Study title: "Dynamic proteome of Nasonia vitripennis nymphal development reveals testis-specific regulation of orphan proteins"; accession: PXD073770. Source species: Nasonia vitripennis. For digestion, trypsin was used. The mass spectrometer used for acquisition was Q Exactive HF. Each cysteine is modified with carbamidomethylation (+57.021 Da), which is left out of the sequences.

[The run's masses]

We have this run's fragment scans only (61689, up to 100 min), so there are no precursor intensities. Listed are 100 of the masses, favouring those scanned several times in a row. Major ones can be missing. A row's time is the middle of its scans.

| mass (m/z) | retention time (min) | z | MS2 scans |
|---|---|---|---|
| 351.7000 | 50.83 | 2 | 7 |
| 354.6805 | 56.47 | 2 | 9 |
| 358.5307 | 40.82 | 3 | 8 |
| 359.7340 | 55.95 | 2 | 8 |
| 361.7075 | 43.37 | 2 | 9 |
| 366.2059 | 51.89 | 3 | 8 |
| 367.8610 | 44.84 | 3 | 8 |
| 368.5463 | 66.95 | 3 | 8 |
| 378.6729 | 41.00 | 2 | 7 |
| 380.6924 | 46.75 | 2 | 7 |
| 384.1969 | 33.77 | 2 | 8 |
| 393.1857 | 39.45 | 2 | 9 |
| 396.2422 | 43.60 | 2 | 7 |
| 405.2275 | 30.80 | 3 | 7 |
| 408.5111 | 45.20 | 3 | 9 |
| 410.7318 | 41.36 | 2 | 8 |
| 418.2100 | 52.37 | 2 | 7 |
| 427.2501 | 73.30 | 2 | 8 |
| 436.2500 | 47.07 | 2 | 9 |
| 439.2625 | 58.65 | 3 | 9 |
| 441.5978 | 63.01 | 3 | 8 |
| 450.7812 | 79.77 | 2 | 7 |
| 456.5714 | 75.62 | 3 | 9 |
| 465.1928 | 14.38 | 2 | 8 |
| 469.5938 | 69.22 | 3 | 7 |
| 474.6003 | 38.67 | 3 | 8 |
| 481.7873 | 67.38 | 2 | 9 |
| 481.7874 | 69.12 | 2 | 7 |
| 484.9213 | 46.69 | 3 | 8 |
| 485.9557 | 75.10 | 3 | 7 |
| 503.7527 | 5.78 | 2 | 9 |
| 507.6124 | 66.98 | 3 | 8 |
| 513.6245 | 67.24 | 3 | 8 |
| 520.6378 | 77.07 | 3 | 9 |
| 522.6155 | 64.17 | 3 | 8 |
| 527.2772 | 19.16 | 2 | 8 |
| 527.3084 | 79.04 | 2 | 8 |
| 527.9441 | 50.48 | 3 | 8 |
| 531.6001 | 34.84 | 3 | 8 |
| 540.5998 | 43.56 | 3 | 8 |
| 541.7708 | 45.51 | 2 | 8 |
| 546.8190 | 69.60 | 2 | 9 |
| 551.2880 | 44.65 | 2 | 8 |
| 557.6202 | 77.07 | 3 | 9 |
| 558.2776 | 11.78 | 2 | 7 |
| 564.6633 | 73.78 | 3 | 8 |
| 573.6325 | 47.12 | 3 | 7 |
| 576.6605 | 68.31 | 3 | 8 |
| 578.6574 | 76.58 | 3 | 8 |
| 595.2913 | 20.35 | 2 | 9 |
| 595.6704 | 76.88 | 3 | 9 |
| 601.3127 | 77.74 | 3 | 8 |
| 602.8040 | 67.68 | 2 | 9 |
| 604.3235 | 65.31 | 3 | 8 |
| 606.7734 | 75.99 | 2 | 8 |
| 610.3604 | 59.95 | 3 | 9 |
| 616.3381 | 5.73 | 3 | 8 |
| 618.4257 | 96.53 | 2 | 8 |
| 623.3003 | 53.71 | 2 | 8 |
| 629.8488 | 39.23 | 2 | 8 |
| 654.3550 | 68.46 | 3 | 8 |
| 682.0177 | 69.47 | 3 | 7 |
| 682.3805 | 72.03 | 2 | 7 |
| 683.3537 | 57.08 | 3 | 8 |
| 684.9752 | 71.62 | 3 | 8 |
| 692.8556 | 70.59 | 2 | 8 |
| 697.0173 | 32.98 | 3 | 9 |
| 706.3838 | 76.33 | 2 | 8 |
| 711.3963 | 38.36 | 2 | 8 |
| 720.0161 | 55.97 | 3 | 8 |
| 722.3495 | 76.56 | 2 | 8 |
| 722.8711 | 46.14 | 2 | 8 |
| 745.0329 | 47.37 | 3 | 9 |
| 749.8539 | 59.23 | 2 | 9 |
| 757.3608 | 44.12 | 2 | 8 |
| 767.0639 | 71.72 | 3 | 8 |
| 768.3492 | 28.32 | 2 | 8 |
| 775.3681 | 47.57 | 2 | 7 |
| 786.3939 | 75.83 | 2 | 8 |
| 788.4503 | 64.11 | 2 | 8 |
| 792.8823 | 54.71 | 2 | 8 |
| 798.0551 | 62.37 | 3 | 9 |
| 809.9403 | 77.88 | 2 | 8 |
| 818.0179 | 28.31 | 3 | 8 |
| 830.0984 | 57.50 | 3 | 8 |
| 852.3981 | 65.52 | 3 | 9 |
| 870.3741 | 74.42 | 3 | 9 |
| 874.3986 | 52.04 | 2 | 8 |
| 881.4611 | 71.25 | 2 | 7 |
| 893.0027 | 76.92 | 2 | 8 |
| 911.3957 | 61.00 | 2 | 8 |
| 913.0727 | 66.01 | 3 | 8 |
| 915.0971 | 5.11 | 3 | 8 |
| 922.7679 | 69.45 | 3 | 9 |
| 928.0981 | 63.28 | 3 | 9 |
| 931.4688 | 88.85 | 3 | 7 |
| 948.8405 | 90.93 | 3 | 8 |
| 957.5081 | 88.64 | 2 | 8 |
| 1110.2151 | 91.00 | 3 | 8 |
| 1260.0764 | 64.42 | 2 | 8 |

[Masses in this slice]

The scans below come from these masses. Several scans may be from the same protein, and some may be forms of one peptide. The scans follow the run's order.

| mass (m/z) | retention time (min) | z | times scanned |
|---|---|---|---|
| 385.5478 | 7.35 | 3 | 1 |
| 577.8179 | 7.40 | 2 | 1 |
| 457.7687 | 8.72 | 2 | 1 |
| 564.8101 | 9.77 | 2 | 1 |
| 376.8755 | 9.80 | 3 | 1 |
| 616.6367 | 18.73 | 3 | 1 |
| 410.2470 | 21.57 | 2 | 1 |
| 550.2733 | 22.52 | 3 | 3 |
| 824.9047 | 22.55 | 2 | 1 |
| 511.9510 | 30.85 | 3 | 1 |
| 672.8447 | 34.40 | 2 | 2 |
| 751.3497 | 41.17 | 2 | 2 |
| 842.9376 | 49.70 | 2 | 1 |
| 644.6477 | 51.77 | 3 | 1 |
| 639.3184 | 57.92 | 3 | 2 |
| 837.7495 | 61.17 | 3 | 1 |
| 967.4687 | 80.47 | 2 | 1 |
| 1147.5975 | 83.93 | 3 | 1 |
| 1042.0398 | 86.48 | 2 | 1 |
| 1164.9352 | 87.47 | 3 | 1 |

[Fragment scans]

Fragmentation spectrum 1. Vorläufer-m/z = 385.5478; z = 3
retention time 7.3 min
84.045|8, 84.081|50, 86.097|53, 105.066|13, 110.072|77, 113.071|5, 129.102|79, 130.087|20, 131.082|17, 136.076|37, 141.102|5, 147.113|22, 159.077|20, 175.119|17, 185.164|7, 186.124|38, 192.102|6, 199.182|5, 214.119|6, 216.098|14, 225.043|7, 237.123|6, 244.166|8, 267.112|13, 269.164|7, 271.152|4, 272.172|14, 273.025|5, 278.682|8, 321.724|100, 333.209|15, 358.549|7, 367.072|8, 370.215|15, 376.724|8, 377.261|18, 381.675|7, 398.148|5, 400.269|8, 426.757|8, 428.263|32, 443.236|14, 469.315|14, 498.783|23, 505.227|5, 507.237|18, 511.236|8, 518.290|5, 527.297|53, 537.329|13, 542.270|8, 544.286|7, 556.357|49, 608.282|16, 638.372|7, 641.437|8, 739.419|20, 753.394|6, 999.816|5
Peaks accounted for: 84.081 is immonium K-NH3, 86.097 is immonium L/I, 110.072 is immonium H, 131.082 is a2, 159.077 is b2, 175.119 is y1, 216.098 is b3, 269.164 is y4++, 272.172 is y2, 370.215 is y6++, 400.269 is y3, 426.757 is y7++, 498.783 is y9++, 518.290 is y10-H2O++, 527.297 is y10++, 537.329 is y4, 638.372 is y5, 739.419 is y6
Top candidate: TGGSITTHKPR
Probability correct: 99%
Protein: Coronin (100122439, A0A7M7J065)

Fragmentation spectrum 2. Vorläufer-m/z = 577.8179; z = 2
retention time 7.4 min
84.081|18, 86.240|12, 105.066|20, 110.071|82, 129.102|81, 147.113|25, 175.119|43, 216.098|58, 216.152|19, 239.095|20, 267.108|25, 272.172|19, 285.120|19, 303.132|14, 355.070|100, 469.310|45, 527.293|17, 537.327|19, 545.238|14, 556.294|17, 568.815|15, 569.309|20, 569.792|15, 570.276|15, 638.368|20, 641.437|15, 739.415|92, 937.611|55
The same neutral mass as scan 1, in a different charge state and at about the same time. The peaks in common include scan 1's b3, y1, y2, y4, y5, y6 and y10++.
Peaks accounted for: 84.081 is immonium K-NH3, 110.071 is immonium H, 175.119 is y1, 216.098 is b3, 272.172 is y2, 285.120 is b4-H2O, 303.132 is b4, 527.293 is y10++, 537.327 is y4, 568.815 is p-H2O++, 569.309 is p-NH3++, 638.368 is y5, 739.415 is y6
Top candidate: TGGSITTHKPR
Probability correct: 99%
Protein: Coronin (100122439, A0A7M7J065)

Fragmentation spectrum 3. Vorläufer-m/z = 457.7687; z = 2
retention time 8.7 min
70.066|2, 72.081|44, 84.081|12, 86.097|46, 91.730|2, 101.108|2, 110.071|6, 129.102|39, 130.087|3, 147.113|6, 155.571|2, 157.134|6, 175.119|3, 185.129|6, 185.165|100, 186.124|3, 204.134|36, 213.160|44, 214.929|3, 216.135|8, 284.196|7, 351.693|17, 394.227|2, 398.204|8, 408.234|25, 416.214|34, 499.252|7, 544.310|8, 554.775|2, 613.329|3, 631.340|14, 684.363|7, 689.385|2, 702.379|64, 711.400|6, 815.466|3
Peaks accounted for: 70.066 is immonium P, 72.081 is immonium V, 84.081 is immonium K-NH3, 86.097 is immonium L/I, 101.108 is immonium K, 129.102 is y1-H2O, 130.087 is y1-NH3, 147.113 is y1, 157.134 is internal LA-CO, 185.129 is internal LA, 185.165 is a2, 186.124 is y2-H2O, 204.134 is y2, 213.160 is b2, 216.135 is internal SK, 284.196 is b3, 351.693 is y7++, 398.204 is y4-H2O, 408.234 is y8++, 416.214 is y4, 544.310 is y5, 613.329 is y6-H2O, 631.340 is y6, 684.363 is y7-H2O, 702.379 is y7, 711.400 is b7, 815.466 is y8
Top candidate: VLASKPDGK
Probability correct: 99%
Protein: Uncharacterized protein (100123908, A0A7M7QZR4)

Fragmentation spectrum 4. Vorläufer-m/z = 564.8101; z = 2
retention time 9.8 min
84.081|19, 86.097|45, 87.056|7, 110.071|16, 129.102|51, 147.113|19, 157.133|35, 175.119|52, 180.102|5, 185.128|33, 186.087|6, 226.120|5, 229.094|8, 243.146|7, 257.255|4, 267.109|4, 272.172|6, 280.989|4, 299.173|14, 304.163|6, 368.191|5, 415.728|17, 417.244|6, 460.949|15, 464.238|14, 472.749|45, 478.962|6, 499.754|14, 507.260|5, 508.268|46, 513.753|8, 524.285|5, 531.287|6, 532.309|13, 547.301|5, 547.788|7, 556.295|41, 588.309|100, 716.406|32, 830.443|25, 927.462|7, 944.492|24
Peaks accounted for: 84.081 is immonium K-NH3, 86.097 is immonium L/I, 87.056 is immonium N, 157.133 is a2, 175.119 is y1, 185.128 is b2, 186.087 is internal AN, 229.094 is internal NN, 243.146 is internal NK, 299.173 is b3, 304.163 is y2, 415.728 is y7++, 417.244 is y3, 464.238 is y8-NH3++, 472.749 is y8++, 499.754 is y9-NH3++, 508.268 is y9++, 524.285 is b5-NH3, 531.287 is y4, 556.295 is p-NH3++, 588.309 is y5, 716.406 is y6, 830.443 is y7, 927.462 is y8-NH3, 944.492 is y8
Top candidate: LANNKGNIER
Probability correct: 99%
Protein: Uncharacterized protein (100123908, A0A7M7QZR4)

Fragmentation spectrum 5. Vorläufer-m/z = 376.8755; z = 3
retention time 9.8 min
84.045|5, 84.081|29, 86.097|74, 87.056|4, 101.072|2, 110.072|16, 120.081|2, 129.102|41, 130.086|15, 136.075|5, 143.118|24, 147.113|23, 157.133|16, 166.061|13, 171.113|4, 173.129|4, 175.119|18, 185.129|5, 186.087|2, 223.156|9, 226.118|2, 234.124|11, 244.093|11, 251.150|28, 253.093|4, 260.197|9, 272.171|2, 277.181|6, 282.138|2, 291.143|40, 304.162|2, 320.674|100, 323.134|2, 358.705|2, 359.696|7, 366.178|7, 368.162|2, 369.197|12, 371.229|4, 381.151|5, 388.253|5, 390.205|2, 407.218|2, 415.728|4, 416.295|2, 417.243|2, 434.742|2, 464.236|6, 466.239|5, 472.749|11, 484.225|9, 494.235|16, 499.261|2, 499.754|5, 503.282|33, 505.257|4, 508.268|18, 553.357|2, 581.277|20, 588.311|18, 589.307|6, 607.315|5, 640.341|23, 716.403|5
The same neutral mass as scan 4, in a different charge state and at about the same time. Recurring here: that scan's y1, y2, y3, y5, y6, y7++, y8++ and y9++.
Peaks accounted for: 84.045 is immonium E-H2O, 84.081 is immonium K-NH3, 86.097 is immonium L/I, 87.056 is immonium N, 157.133 is a2, 175.119 is y1, 185.129 is b2, 304.162 is y2, 358.705 is y6++, 407.218 is y7-NH3++, 415.728 is y7++, 417.243 is y3, 464.236 is y8-NH3++, 472.749 is y8++, 499.261 is y9-H2O++, 499.754 is y9-NH3++, 508.268 is y9++, 588.311 is y5, 716.403 is y6
Top candidate: LANNKGNIER
Probability correct: 99%
Protein: Uncharacterized protein (100123908, A0A7M7QZR4)

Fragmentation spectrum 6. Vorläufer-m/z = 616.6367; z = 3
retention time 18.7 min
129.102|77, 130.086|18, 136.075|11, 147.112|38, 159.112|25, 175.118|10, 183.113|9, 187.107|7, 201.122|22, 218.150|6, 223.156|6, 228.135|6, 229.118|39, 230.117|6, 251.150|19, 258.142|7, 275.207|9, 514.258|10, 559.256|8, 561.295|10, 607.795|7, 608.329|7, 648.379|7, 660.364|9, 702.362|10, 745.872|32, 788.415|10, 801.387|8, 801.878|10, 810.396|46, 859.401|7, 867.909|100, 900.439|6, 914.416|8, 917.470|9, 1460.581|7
Peaks accounted for: 129.102 is y1-H2O, 130.086 is y1-NH3, 147.112 is y1, 201.122 is a2, 228.135 is internal NI, 229.118 is b2, 258.142 is y4-H2O++, 275.207 is y2, 702.362 is y11++, 745.872 is y12++, 801.387 is y13-H2O++, 801.878 is y13-NH3++, 810.396 is y13++, 859.401 is y14-NH3++, 867.909 is y14++
Top candidate: IDESETNIRQEEEKK
Probability correct: 90%
Protein: Uncharacterized protein (100680487, A0A7M7IVX0)

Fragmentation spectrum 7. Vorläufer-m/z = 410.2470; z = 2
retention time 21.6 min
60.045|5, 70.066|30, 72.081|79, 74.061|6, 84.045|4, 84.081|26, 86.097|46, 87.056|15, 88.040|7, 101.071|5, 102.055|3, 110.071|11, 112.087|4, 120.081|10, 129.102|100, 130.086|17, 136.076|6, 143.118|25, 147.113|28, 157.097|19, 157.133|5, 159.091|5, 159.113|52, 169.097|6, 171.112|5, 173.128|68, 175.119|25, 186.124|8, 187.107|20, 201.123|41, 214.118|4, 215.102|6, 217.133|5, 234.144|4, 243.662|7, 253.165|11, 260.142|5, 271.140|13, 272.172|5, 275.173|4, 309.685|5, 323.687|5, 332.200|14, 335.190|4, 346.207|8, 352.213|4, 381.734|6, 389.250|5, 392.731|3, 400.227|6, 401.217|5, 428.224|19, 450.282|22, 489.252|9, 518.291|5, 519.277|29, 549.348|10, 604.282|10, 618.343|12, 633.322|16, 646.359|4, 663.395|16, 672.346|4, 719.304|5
Peaks accounted for: 72.081 is immonium V, 84.081 is immonium K-NH3, 87.056 is immonium N, 112.087 is immonium R-NH3, 120.081 is immonium F, 129.102 is a2, 157.097 is b2, 175.119 is y1, 271.140 is b3, 323.687 is y5-NH3++, 332.200 is y5++, 381.734 is y6++, 450.282 is y3, 549.348 is y4, 663.395 is y5
Top candidate: GVNVFKR
Probability correct: 98%
Protein: Uncharacterized protein (100123908, A0A7M7QZR4)

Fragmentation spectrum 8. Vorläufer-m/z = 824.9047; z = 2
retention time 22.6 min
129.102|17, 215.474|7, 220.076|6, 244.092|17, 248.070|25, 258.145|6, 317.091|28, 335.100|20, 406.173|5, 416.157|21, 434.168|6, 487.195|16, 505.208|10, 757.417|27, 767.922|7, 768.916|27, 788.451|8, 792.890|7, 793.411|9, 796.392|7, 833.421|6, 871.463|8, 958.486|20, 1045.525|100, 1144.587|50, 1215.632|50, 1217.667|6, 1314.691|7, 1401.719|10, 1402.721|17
Peaks accounted for: 129.102 is y1-H2O, 220.076 is a2, 248.070 is b2, 258.145 is internal SVA, 317.091 is b3-H2O, 335.100 is b3, 406.173 is a4, 416.157 is b4-H2O, 434.168 is b4, 487.195 is b5-H2O, 505.208 is b5, 757.417 is y6, 871.463 is y7, 958.486 is y8, 1045.525 is y9, 1144.587 is y10, 1215.632 is y11, 1314.691 is y12, 1401.719 is y13
Top candidate: SCSVAVSSNPEEVRK
Probability correct: 99%
Protein: Stress-induced-phosphoprotein 1 (100119701, A0A7M7G5E0)

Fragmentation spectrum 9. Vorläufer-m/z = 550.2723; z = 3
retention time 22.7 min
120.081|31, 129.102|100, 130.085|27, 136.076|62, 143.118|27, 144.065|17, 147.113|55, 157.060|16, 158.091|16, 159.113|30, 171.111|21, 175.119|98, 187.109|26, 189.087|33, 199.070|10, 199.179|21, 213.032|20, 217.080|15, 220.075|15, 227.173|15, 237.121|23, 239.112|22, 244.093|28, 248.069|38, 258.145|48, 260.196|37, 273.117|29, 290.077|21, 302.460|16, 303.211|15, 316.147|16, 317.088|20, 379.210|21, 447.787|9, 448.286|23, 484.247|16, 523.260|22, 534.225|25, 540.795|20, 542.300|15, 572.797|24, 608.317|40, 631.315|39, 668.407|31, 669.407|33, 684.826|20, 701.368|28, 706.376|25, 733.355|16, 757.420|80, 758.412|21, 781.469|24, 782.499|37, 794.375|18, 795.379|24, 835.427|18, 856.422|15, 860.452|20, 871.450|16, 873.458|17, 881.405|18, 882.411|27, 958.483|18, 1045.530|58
The same neutral mass as scan 8, at another charge and at about the same time. Shared peaks include scan 8's b2, y6, y7, y8 and y9.
Peaks accounted for: 129.102 is y1-H2O, 130.085 is y1-NH3, 147.113 is y1, 220.075 is a2, 248.069 is b2, 258.145 is internal SVA, 303.211 is y2, 317.088 is b3-H2O, 379.210 is y6++, 523.260 is y9++, 572.797 is y10++, 608.317 is y11++, 701.368 is y13++, 757.420 is y6, 871.450 is y7, 958.483 is y8, 1045.530 is y9
Top candidate: SCSVAVSSNPEEVRK
Probability correct: 99%
Protein: Stress-induced-phosphoprotein 1 (100119701, A0A7M7G5E0)

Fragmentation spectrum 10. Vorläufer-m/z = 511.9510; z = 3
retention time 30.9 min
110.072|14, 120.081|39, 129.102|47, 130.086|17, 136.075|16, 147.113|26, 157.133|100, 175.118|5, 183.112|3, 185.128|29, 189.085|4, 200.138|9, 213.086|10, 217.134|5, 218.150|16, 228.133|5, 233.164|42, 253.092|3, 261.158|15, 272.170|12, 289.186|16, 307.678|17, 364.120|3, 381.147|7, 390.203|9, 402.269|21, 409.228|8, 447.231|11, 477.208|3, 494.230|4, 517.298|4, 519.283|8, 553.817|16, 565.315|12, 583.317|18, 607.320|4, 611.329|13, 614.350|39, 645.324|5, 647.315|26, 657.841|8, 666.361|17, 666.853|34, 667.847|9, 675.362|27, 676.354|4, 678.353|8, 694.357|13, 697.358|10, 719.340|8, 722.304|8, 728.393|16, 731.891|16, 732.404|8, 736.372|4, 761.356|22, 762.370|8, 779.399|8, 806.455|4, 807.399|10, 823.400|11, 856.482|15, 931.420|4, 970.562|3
Peaks accounted for: 110.072 is immonium H, 129.102 is y1-H2O, 130.086 is y1-NH3, 147.113 is y1, 157.133 is a2, 185.128 is b2, 200.138 is y2-H2O, 213.086 is internal PD, 218.150 is y2, 253.092 is internal DH, 289.186 is y3, 307.678 is y6++, 381.147 is internal QDH, 402.269 is y4, 517.298 is y5, 553.817 is y10++, 611.329 is y11++, 614.350 is y6, 666.361 is y12-H2O++, 666.853 is y12-NH3++, 675.362 is y12++, 678.353 is b6, 728.393 is y7, 806.455 is b7, 856.482 is y8
Top candidate: ALQDHLKNPDIAAK
Probability correct: 99%
Protein: Stress-induced-phosphoprotein 1 (100119701, A0A7M7G5E0)
Probably mixed in: QVKPFIEEGVHPR/3 at m/z 512.62, with 175.118 is y1, 228.133 is b2, 272.170 is y2, 409.228 is y3, 565.315 is y5, 694.357 is y6, 823.400 is y7

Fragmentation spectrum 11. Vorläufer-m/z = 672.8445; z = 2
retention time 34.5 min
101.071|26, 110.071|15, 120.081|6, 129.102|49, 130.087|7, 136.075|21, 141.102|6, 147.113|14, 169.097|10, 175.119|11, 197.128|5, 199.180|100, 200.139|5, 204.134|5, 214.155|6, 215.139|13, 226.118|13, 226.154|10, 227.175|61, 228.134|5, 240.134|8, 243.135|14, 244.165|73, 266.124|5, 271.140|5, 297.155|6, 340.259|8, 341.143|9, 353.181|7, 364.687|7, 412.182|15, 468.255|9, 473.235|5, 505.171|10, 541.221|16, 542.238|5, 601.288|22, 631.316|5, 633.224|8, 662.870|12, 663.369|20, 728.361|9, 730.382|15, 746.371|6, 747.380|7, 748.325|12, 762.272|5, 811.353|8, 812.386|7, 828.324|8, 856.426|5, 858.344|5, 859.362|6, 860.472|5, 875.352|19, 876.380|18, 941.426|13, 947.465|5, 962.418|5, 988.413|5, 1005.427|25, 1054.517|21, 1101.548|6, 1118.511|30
Peaks accounted for: 101.071 is immonium Q, 129.102 is y1-H2O, 130.087 is y1-NH3, 147.113 is y1, 199.180 is a2, 215.139 is internal LE-CO, 226.154 is y2-H2O, 227.175 is b2, 243.135 is internal LE, 244.165 is y2, 340.259 is b3, 473.235 is y4, 505.171 is internal M[+15.9949]QND, 601.288 is y5, 748.325 is y6, 812.386 is y7-CH4SO, 859.362 is y7-NH3, 876.380 is y7, 941.426 is y8-CH4SO, 988.413 is y8-NH3, 1005.427 is y8, 1054.517 is y9-CH4SO, 1118.511 is y9
Top candidate: LILEQM[+15.9949]QNDPK
Probability correct: 99%
Protein: Stress-induced-phosphoprotein 1 (100119701, A0A7M7G5E0)

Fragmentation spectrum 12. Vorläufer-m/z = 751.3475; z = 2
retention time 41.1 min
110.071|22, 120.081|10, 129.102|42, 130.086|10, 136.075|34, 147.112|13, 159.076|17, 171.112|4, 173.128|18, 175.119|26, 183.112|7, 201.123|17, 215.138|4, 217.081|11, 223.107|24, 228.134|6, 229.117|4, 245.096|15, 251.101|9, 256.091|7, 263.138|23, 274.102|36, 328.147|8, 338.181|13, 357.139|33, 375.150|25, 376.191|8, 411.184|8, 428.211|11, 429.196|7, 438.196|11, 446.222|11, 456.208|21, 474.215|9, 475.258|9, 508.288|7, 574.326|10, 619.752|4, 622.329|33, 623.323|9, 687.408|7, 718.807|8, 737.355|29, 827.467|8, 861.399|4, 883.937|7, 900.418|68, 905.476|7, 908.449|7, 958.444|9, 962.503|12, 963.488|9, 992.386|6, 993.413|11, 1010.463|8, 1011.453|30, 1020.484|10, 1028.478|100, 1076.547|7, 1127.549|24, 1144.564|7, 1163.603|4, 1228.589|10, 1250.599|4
Peaks accounted for: 136.075 is immonium Y, 159.076 is b2, 171.112 is internal GI, 173.128 is internal TV-CO, 175.119 is y1, 183.112 is internal TV-H2O, 201.123 is internal TV, 217.081 is internal DT, 228.134 is internal VQ, 256.091 is b3-H2O, 274.102 is b3, 338.181 is y2, 357.139 is b4-H2O, 375.150 is b4, 446.222 is a5, 456.208 is b5-H2O, 474.215 is b5, 508.288 is y4, 622.329 is y5, 737.355 is y6, 900.418 is y7, 1010.463 is y8-H2O, 1011.453 is y8-NH3, 1028.478 is y8, 1127.549 is y9, 1228.589 is y10
Top candidate: TGDTVQYDNGIYR
Probability correct: 99%
Protein: Uncharacterized protein (100123908, A0A7M7QZR4)

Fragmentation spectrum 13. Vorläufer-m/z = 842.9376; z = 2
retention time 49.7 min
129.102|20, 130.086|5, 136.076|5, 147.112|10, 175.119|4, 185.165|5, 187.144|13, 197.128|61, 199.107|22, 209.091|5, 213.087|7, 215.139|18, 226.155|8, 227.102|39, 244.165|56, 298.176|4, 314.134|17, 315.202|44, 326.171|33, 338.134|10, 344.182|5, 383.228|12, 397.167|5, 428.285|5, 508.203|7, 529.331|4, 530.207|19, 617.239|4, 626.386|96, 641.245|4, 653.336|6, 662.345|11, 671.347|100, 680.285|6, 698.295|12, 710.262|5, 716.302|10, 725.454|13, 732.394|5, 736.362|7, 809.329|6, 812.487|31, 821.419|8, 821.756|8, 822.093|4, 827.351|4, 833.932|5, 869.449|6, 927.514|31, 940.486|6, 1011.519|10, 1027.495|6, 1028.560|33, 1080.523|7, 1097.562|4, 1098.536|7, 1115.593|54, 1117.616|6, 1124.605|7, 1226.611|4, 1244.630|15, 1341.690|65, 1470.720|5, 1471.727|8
Peaks accounted for: 129.102 is y1-H2O, 130.086 is y1-NH3, 147.112 is y1, 187.144 is a2, 197.128 is b2-H2O, 199.107 is internal PT, 209.091 is internal EP-H2O, 215.139 is b2, 226.155 is y2-H2O, 227.102 is internal EP, 244.165 is y2, 298.176 is y3-NH3, 314.134 is internal PES, 315.202 is y3, 326.171 is b3-H2O, 344.182 is b3, 383.228 is internal PTIA, 428.285 is y4, 529.331 is y5, 530.207 is internal PESTD, 617.239 is internal PESTDS, 626.386 is y6, 662.345 is y13-H2O++, 671.347 is y13++, 725.454 is y7, 812.487 is y8, 833.932 is p-H2O++, 927.514 is y9, 1028.560 is y10, 1115.593 is y11, 1244.630 is y12, 1341.690 is y13, 1470.720 is y14, 1471.727 is y14 isotope
Top candidate: LTEPESTDSVPTIAPK
Probability correct: 99%
Protein: Uncharacterized protein (100123908, A0A7M7QZR4)

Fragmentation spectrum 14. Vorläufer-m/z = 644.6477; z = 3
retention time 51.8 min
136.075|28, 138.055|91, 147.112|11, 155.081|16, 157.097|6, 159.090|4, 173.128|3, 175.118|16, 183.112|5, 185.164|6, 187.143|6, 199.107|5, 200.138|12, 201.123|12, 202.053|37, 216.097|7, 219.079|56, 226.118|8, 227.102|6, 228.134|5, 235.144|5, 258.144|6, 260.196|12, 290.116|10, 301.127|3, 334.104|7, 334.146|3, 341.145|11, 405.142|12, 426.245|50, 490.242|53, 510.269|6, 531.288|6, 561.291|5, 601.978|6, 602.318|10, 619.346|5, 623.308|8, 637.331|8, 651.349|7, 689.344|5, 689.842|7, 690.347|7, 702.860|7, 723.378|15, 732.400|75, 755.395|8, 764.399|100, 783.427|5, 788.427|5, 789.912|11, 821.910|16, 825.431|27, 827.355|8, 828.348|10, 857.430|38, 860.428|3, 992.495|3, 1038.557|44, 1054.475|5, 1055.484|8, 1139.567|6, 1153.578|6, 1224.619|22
Peaks accounted for: 155.081 is b2-CH4SO, 175.118 is y1, 219.079 is b2, 226.118 is b3-CH4SO, 290.116 is b3, 334.104 is internal M[+15.9949]AD, 341.145 is b4-CH4SO, 405.142 is b4, 426.245 is y4-CH4SO, 490.242 is y4, 651.349 is y11++, 732.400 is y13-CH4SO++, 755.395 is y13-H2O++, 764.399 is y13++, 789.912 is y14-CH4SO++, 821.910 is y14++, 825.431 is y15-CH4SO++, 857.430 is y15++
Top candidate: AM[+15.9949]ADPEVQSILRDPAM[+15.9949]R
Probability correct: 90%
Protein: Stress-induced-phosphoprotein 1 (100119701, A0A7M7G5E0)

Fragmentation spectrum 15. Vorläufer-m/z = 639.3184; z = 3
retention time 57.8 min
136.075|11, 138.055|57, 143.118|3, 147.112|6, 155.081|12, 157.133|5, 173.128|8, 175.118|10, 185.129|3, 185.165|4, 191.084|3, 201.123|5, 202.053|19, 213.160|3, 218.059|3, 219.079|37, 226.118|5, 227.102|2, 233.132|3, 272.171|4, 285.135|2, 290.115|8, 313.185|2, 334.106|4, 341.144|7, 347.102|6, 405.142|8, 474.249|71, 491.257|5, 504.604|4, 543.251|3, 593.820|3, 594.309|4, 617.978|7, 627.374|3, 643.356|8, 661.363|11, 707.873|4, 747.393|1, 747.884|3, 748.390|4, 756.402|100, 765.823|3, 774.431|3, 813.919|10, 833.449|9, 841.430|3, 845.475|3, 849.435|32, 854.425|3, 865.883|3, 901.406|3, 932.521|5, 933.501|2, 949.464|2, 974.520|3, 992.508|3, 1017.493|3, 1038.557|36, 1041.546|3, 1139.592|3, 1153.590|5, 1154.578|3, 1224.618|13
Relative to scan 14, the neutral mass is about 15.99 Da lighter. Shared peaks include scan 14's b2, b3, b4 and y1. Moved by the same mass, divided by the ion's charge: that scan's y4 to 474.249, y11++ to 643.356, y13++ to 756.402, y14++ to 813.919, y15++ to 849.435.
Peaks accounted for: 155.081 is b2-CH4SO, 173.128 is internal SI-CO, 175.118 is y1, 191.084 is a2, 201.123 is internal SI, 219.079 is b2, 226.118 is b3-CH4SO, 227.102 is internal PE, 290.115 is b3, 334.106 is internal M[+15.9949]AD, 341.144 is b4-CH4SO, 405.142 is b4, 474.249 is y4, 593.820 is y10++, 617.978 is p-CH4SO+++, 643.356 is y11++, 707.873 is y12++, 747.393 is y13-H2O++, 747.884 is y13-NH3++, 748.390 is y13-NH3++ isotope, 756.402 is y13++, 813.919 is y14++, 841.430 is y7-NH3, 849.435 is y15++, 1041.546 is y9-NH3
Top candidate: AM[+15.9949]ADPEVQSILRDPAMR
Probability correct: 99%
Protein: Stress-induced-phosphoprotein 1 (100119701, A0A7M7G5E0)

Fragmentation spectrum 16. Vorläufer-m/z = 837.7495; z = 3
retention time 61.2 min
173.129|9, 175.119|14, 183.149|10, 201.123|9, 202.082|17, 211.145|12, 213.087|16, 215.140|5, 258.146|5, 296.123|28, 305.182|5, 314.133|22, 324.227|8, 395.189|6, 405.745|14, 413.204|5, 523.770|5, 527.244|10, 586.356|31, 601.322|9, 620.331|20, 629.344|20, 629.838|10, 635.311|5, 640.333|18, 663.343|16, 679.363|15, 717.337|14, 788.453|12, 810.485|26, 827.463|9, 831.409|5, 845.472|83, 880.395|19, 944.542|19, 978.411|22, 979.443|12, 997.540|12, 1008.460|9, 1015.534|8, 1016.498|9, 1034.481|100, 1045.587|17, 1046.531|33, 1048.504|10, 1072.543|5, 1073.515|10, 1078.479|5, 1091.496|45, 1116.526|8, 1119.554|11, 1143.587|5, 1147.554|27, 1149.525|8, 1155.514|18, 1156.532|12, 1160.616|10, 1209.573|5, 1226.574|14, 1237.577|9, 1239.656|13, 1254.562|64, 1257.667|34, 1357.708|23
Peaks accounted for: 201.123 is y2-NH3, 213.087 is internal PD, 258.146 is internal TVG, 305.182 is y3, 314.133 is b3-NH3, 413.204 is internal PDTV, 586.356 is y6, 620.331 is y13-H2O++, 629.344 is y13++, 788.453 is y8, 827.463 is y9-H2O, 845.472 is y9, 944.542 is y10, 978.411 is b8, 1045.587 is y11, 1091.496 is b9, 1143.587 is y12-NH3, 1147.554 is b21++, 1160.616 is y12, 1226.574 is a10, 1239.656 is y13-H2O, 1254.562 is b10, 1257.667 is y13
Top candidate: KSDQFQEDLYPDTVGTTPALSAK
Probability correct: 99%
Protein: Coronin (100122439, A0A7M7J065)

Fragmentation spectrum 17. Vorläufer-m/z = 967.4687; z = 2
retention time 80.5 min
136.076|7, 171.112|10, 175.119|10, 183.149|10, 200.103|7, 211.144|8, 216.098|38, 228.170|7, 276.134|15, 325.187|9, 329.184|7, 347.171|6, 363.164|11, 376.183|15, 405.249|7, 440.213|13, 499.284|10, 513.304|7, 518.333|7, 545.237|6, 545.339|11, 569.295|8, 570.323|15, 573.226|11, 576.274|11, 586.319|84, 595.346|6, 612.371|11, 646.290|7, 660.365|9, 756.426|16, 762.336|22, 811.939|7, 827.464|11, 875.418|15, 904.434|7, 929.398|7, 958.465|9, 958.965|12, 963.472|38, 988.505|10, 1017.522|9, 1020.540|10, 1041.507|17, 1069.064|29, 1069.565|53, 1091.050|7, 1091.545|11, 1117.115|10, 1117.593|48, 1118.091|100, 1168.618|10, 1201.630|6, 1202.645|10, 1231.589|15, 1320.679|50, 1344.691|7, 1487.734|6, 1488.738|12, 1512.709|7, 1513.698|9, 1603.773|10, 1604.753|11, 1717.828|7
Peaks accounted for: 175.119 is y1, 276.134 is b2, 347.171 is b3, 573.226 is b5-NH3, 576.274 is y5, 762.336 is y7, 875.418 is y8, 929.398 is b8-NH3, 958.465 is p-H2O++, 958.965 is p-H2O++ isotope, 988.505 is y9, 1041.507 is b9-H2O, 1231.589 is y11
Top candidate: QFANELNELLGEGSQER
Probability correct: 99%
Protein: Uncharacterized protein (100123908, A0A7M7QZR4)

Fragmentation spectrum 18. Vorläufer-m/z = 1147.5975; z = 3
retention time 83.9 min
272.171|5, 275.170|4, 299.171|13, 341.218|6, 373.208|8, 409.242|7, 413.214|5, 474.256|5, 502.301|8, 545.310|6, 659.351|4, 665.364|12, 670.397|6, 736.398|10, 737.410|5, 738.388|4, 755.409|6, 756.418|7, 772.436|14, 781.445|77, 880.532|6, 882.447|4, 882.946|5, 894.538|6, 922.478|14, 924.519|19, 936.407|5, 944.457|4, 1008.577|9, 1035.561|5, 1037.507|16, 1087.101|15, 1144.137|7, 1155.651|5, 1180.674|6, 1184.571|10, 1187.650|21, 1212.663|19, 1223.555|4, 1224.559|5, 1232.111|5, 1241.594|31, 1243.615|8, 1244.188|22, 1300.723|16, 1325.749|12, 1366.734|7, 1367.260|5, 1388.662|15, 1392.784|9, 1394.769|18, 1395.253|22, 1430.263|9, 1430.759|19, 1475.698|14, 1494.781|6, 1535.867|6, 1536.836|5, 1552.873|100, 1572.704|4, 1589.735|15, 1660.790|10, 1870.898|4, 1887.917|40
Peaks accounted for: 409.242 is internal TPLP, 670.397 is y6, 880.532 is y8, 924.519 is y18++, 936.407 is b9-H2O, 1087.101 is y21++, 1144.137 is y22++, 1187.650 is y23++, 1244.188 is y24++, 1300.723 is y25++, 1392.784 is y14, 1394.769 is y27++, 1430.263 is y28++, 1430.759 is y28++ isotope, 1494.781 is y29++, 1536.836 is y30-NH3++
Top candidate: YGMTEAGMILSNPLDGERIPGTVGTPLPGVEIR
Probability correct: 90%
Protein: Uncharacterized protein (100123908, A0A7M7QZR4)

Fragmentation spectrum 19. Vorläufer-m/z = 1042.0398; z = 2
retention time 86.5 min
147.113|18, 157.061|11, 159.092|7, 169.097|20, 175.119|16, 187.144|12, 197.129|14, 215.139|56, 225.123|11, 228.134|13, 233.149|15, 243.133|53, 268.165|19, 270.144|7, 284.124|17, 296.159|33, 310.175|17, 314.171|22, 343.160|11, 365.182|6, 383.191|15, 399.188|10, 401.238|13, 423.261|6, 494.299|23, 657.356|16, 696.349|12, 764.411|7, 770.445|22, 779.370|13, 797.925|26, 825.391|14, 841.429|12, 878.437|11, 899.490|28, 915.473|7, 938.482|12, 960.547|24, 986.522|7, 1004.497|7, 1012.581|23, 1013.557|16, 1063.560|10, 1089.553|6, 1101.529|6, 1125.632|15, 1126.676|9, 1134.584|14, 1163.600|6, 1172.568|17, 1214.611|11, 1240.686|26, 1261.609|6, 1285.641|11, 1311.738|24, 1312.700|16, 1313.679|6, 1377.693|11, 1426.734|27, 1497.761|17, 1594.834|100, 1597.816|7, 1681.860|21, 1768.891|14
Peaks accounted for: no ion series assigned
Top candidate: no confident match

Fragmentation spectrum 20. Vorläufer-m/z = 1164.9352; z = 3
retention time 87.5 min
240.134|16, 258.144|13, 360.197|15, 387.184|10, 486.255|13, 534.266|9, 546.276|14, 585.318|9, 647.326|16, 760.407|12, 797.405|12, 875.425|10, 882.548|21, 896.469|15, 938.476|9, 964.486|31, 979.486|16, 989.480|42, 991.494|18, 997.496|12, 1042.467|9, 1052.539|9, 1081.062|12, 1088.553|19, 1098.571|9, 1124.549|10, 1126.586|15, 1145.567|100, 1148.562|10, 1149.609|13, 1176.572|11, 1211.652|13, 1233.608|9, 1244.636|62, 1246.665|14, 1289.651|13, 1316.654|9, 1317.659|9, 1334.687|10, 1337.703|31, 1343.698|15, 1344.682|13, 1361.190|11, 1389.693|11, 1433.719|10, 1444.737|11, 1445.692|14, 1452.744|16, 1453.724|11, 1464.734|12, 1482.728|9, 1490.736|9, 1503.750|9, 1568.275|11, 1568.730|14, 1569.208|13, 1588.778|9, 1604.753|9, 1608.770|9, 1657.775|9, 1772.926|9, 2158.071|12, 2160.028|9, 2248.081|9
Peaks accounted for: 240.134 is b3-H2O, 258.144 is b3, 360.197 is y3, 387.184 is internal SAVE, 486.255 is b5, 546.276 is y4, 585.318 is b6, 647.326 is y5, 760.407 is y6, 797.405 is b8-H2O, 875.425 is y7, 896.469 is b9-H2O, 964.486 is y17-H2O++, 989.480 is y8, 1088.553 is y9, 1145.567 is y10, 1176.572 is y21++, 1244.636 is y11, 1289.651 is y23++, 1343.698 is y12, 1389.693 is y25++, 1444.737 is y13, 1464.734 is b28-H2O++, 1503.750 is y27++, 1568.275 is y28++, 1604.753 is y14, 2158.071 is y19
Top candidate: VSAVEVETVILGHPDIIDCTVVGVNDLTWGQR at M+1
Probability correct: 99%
Protein: Uncharacterized protein (100123908, A0A7M7QZR4)

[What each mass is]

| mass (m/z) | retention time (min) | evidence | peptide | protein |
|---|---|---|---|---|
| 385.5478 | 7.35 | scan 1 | TGGSITTHKPR | Coronin (A0A7M7J065) |
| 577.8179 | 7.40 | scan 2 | TGGSITTHKPR | Coronin (A0A7M7J065) |
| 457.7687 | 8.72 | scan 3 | VLASKPDGK | Uncharacterized protein (A0A7M7QZR4) |
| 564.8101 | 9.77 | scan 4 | LANNKGNIER | Uncharacterized protein (A0A7M7QZR4) |
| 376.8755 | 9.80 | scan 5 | LANNKGNIER | Uncharacterized protein (A0A7M7QZR4) |
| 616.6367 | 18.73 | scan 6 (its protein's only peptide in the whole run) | IDESETNIRQEEEKK | Uncharacterized protein (A0A7M7IVX0) (rests on one peptide) |
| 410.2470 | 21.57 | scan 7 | GVNVFKR | Uncharacterized protein (A0A7M7QZR4) |
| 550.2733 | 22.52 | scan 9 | SCSVAVSSNPEEVRK | Stress-induced-phosphoprotein 1 (A0A7M7G5E0) |
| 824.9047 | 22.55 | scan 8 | SCSVAVSSNPEEVRK | Stress-induced-phosphoprotein 1 (A0A7M7G5E0) |
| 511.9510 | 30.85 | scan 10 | ALQDHLKNPDIAAK | Stress-induced-phosphoprotein 1 (A0A7M7G5E0) |
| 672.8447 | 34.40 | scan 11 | LILEQM[+15.9949]QNDPK | Stress-induced-phosphoprotein 1 (A0A7M7G5E0) |
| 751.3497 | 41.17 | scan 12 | TGDTVQYDNGIYR | Uncharacterized protein (A0A7M7QZR4) |
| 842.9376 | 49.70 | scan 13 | LTEPESTDSVPTIAPK | Uncharacterized protein (A0A7M7QZR4) |
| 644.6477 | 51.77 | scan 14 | AM[+15.9949]ADPEVQSILRDPAM[+15.9949]R | Stress-induced-phosphoprotein 1 (A0A7M7G5E0) |
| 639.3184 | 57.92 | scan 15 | AM[+15.9949]ADPEVQSILRDPAMR | Stress-induced-phosphoprotein 1 (A0A7M7G5E0) |
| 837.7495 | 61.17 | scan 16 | KSDQFQEDLYPDTVGTTPALSAK | Coronin (A0A7M7J065) |
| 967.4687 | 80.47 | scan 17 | QFANELNELLGEGSQER | Uncharacterized protein (A0A7M7QZR4) |
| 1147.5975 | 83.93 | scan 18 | YGMTEAGMILSNPLDGERIPGTVGTPLPGVEIR | Uncharacterized protein (A0A7M7QZR4) |
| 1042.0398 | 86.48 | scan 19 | unassigned | - |
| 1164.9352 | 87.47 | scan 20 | VSAVEVETVILGHPDIIDCTVVGVNDLTWGQR at M+1 | Uncharacterized protein (A0A7M7QZR4) |

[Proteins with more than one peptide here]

- Scans 1, 2 and 16: 2 peptides of Coronin (100122439, A0A7M7J065). These scans cover residues 392-414 and 431-441 of its 596 residues.
- Scans 3, 4, 5, 7, 12, 13, 17, 18 and 20: 8 peptides of Uncharacterized protein (100123908, A0A7M7QZR4). These scans cover residues 82-98, 177-195, 381-429, 457-463, 483-495 and 512-543 of its 642 residues.
- Scans 8, 9, 10, 11, 14 and 15: 4 peptides of Stress-induced-phosphoprotein 1 (100119701, A0A7M7G5E0). These scans cover residues 479-493 and 495-536 of its 549 residues.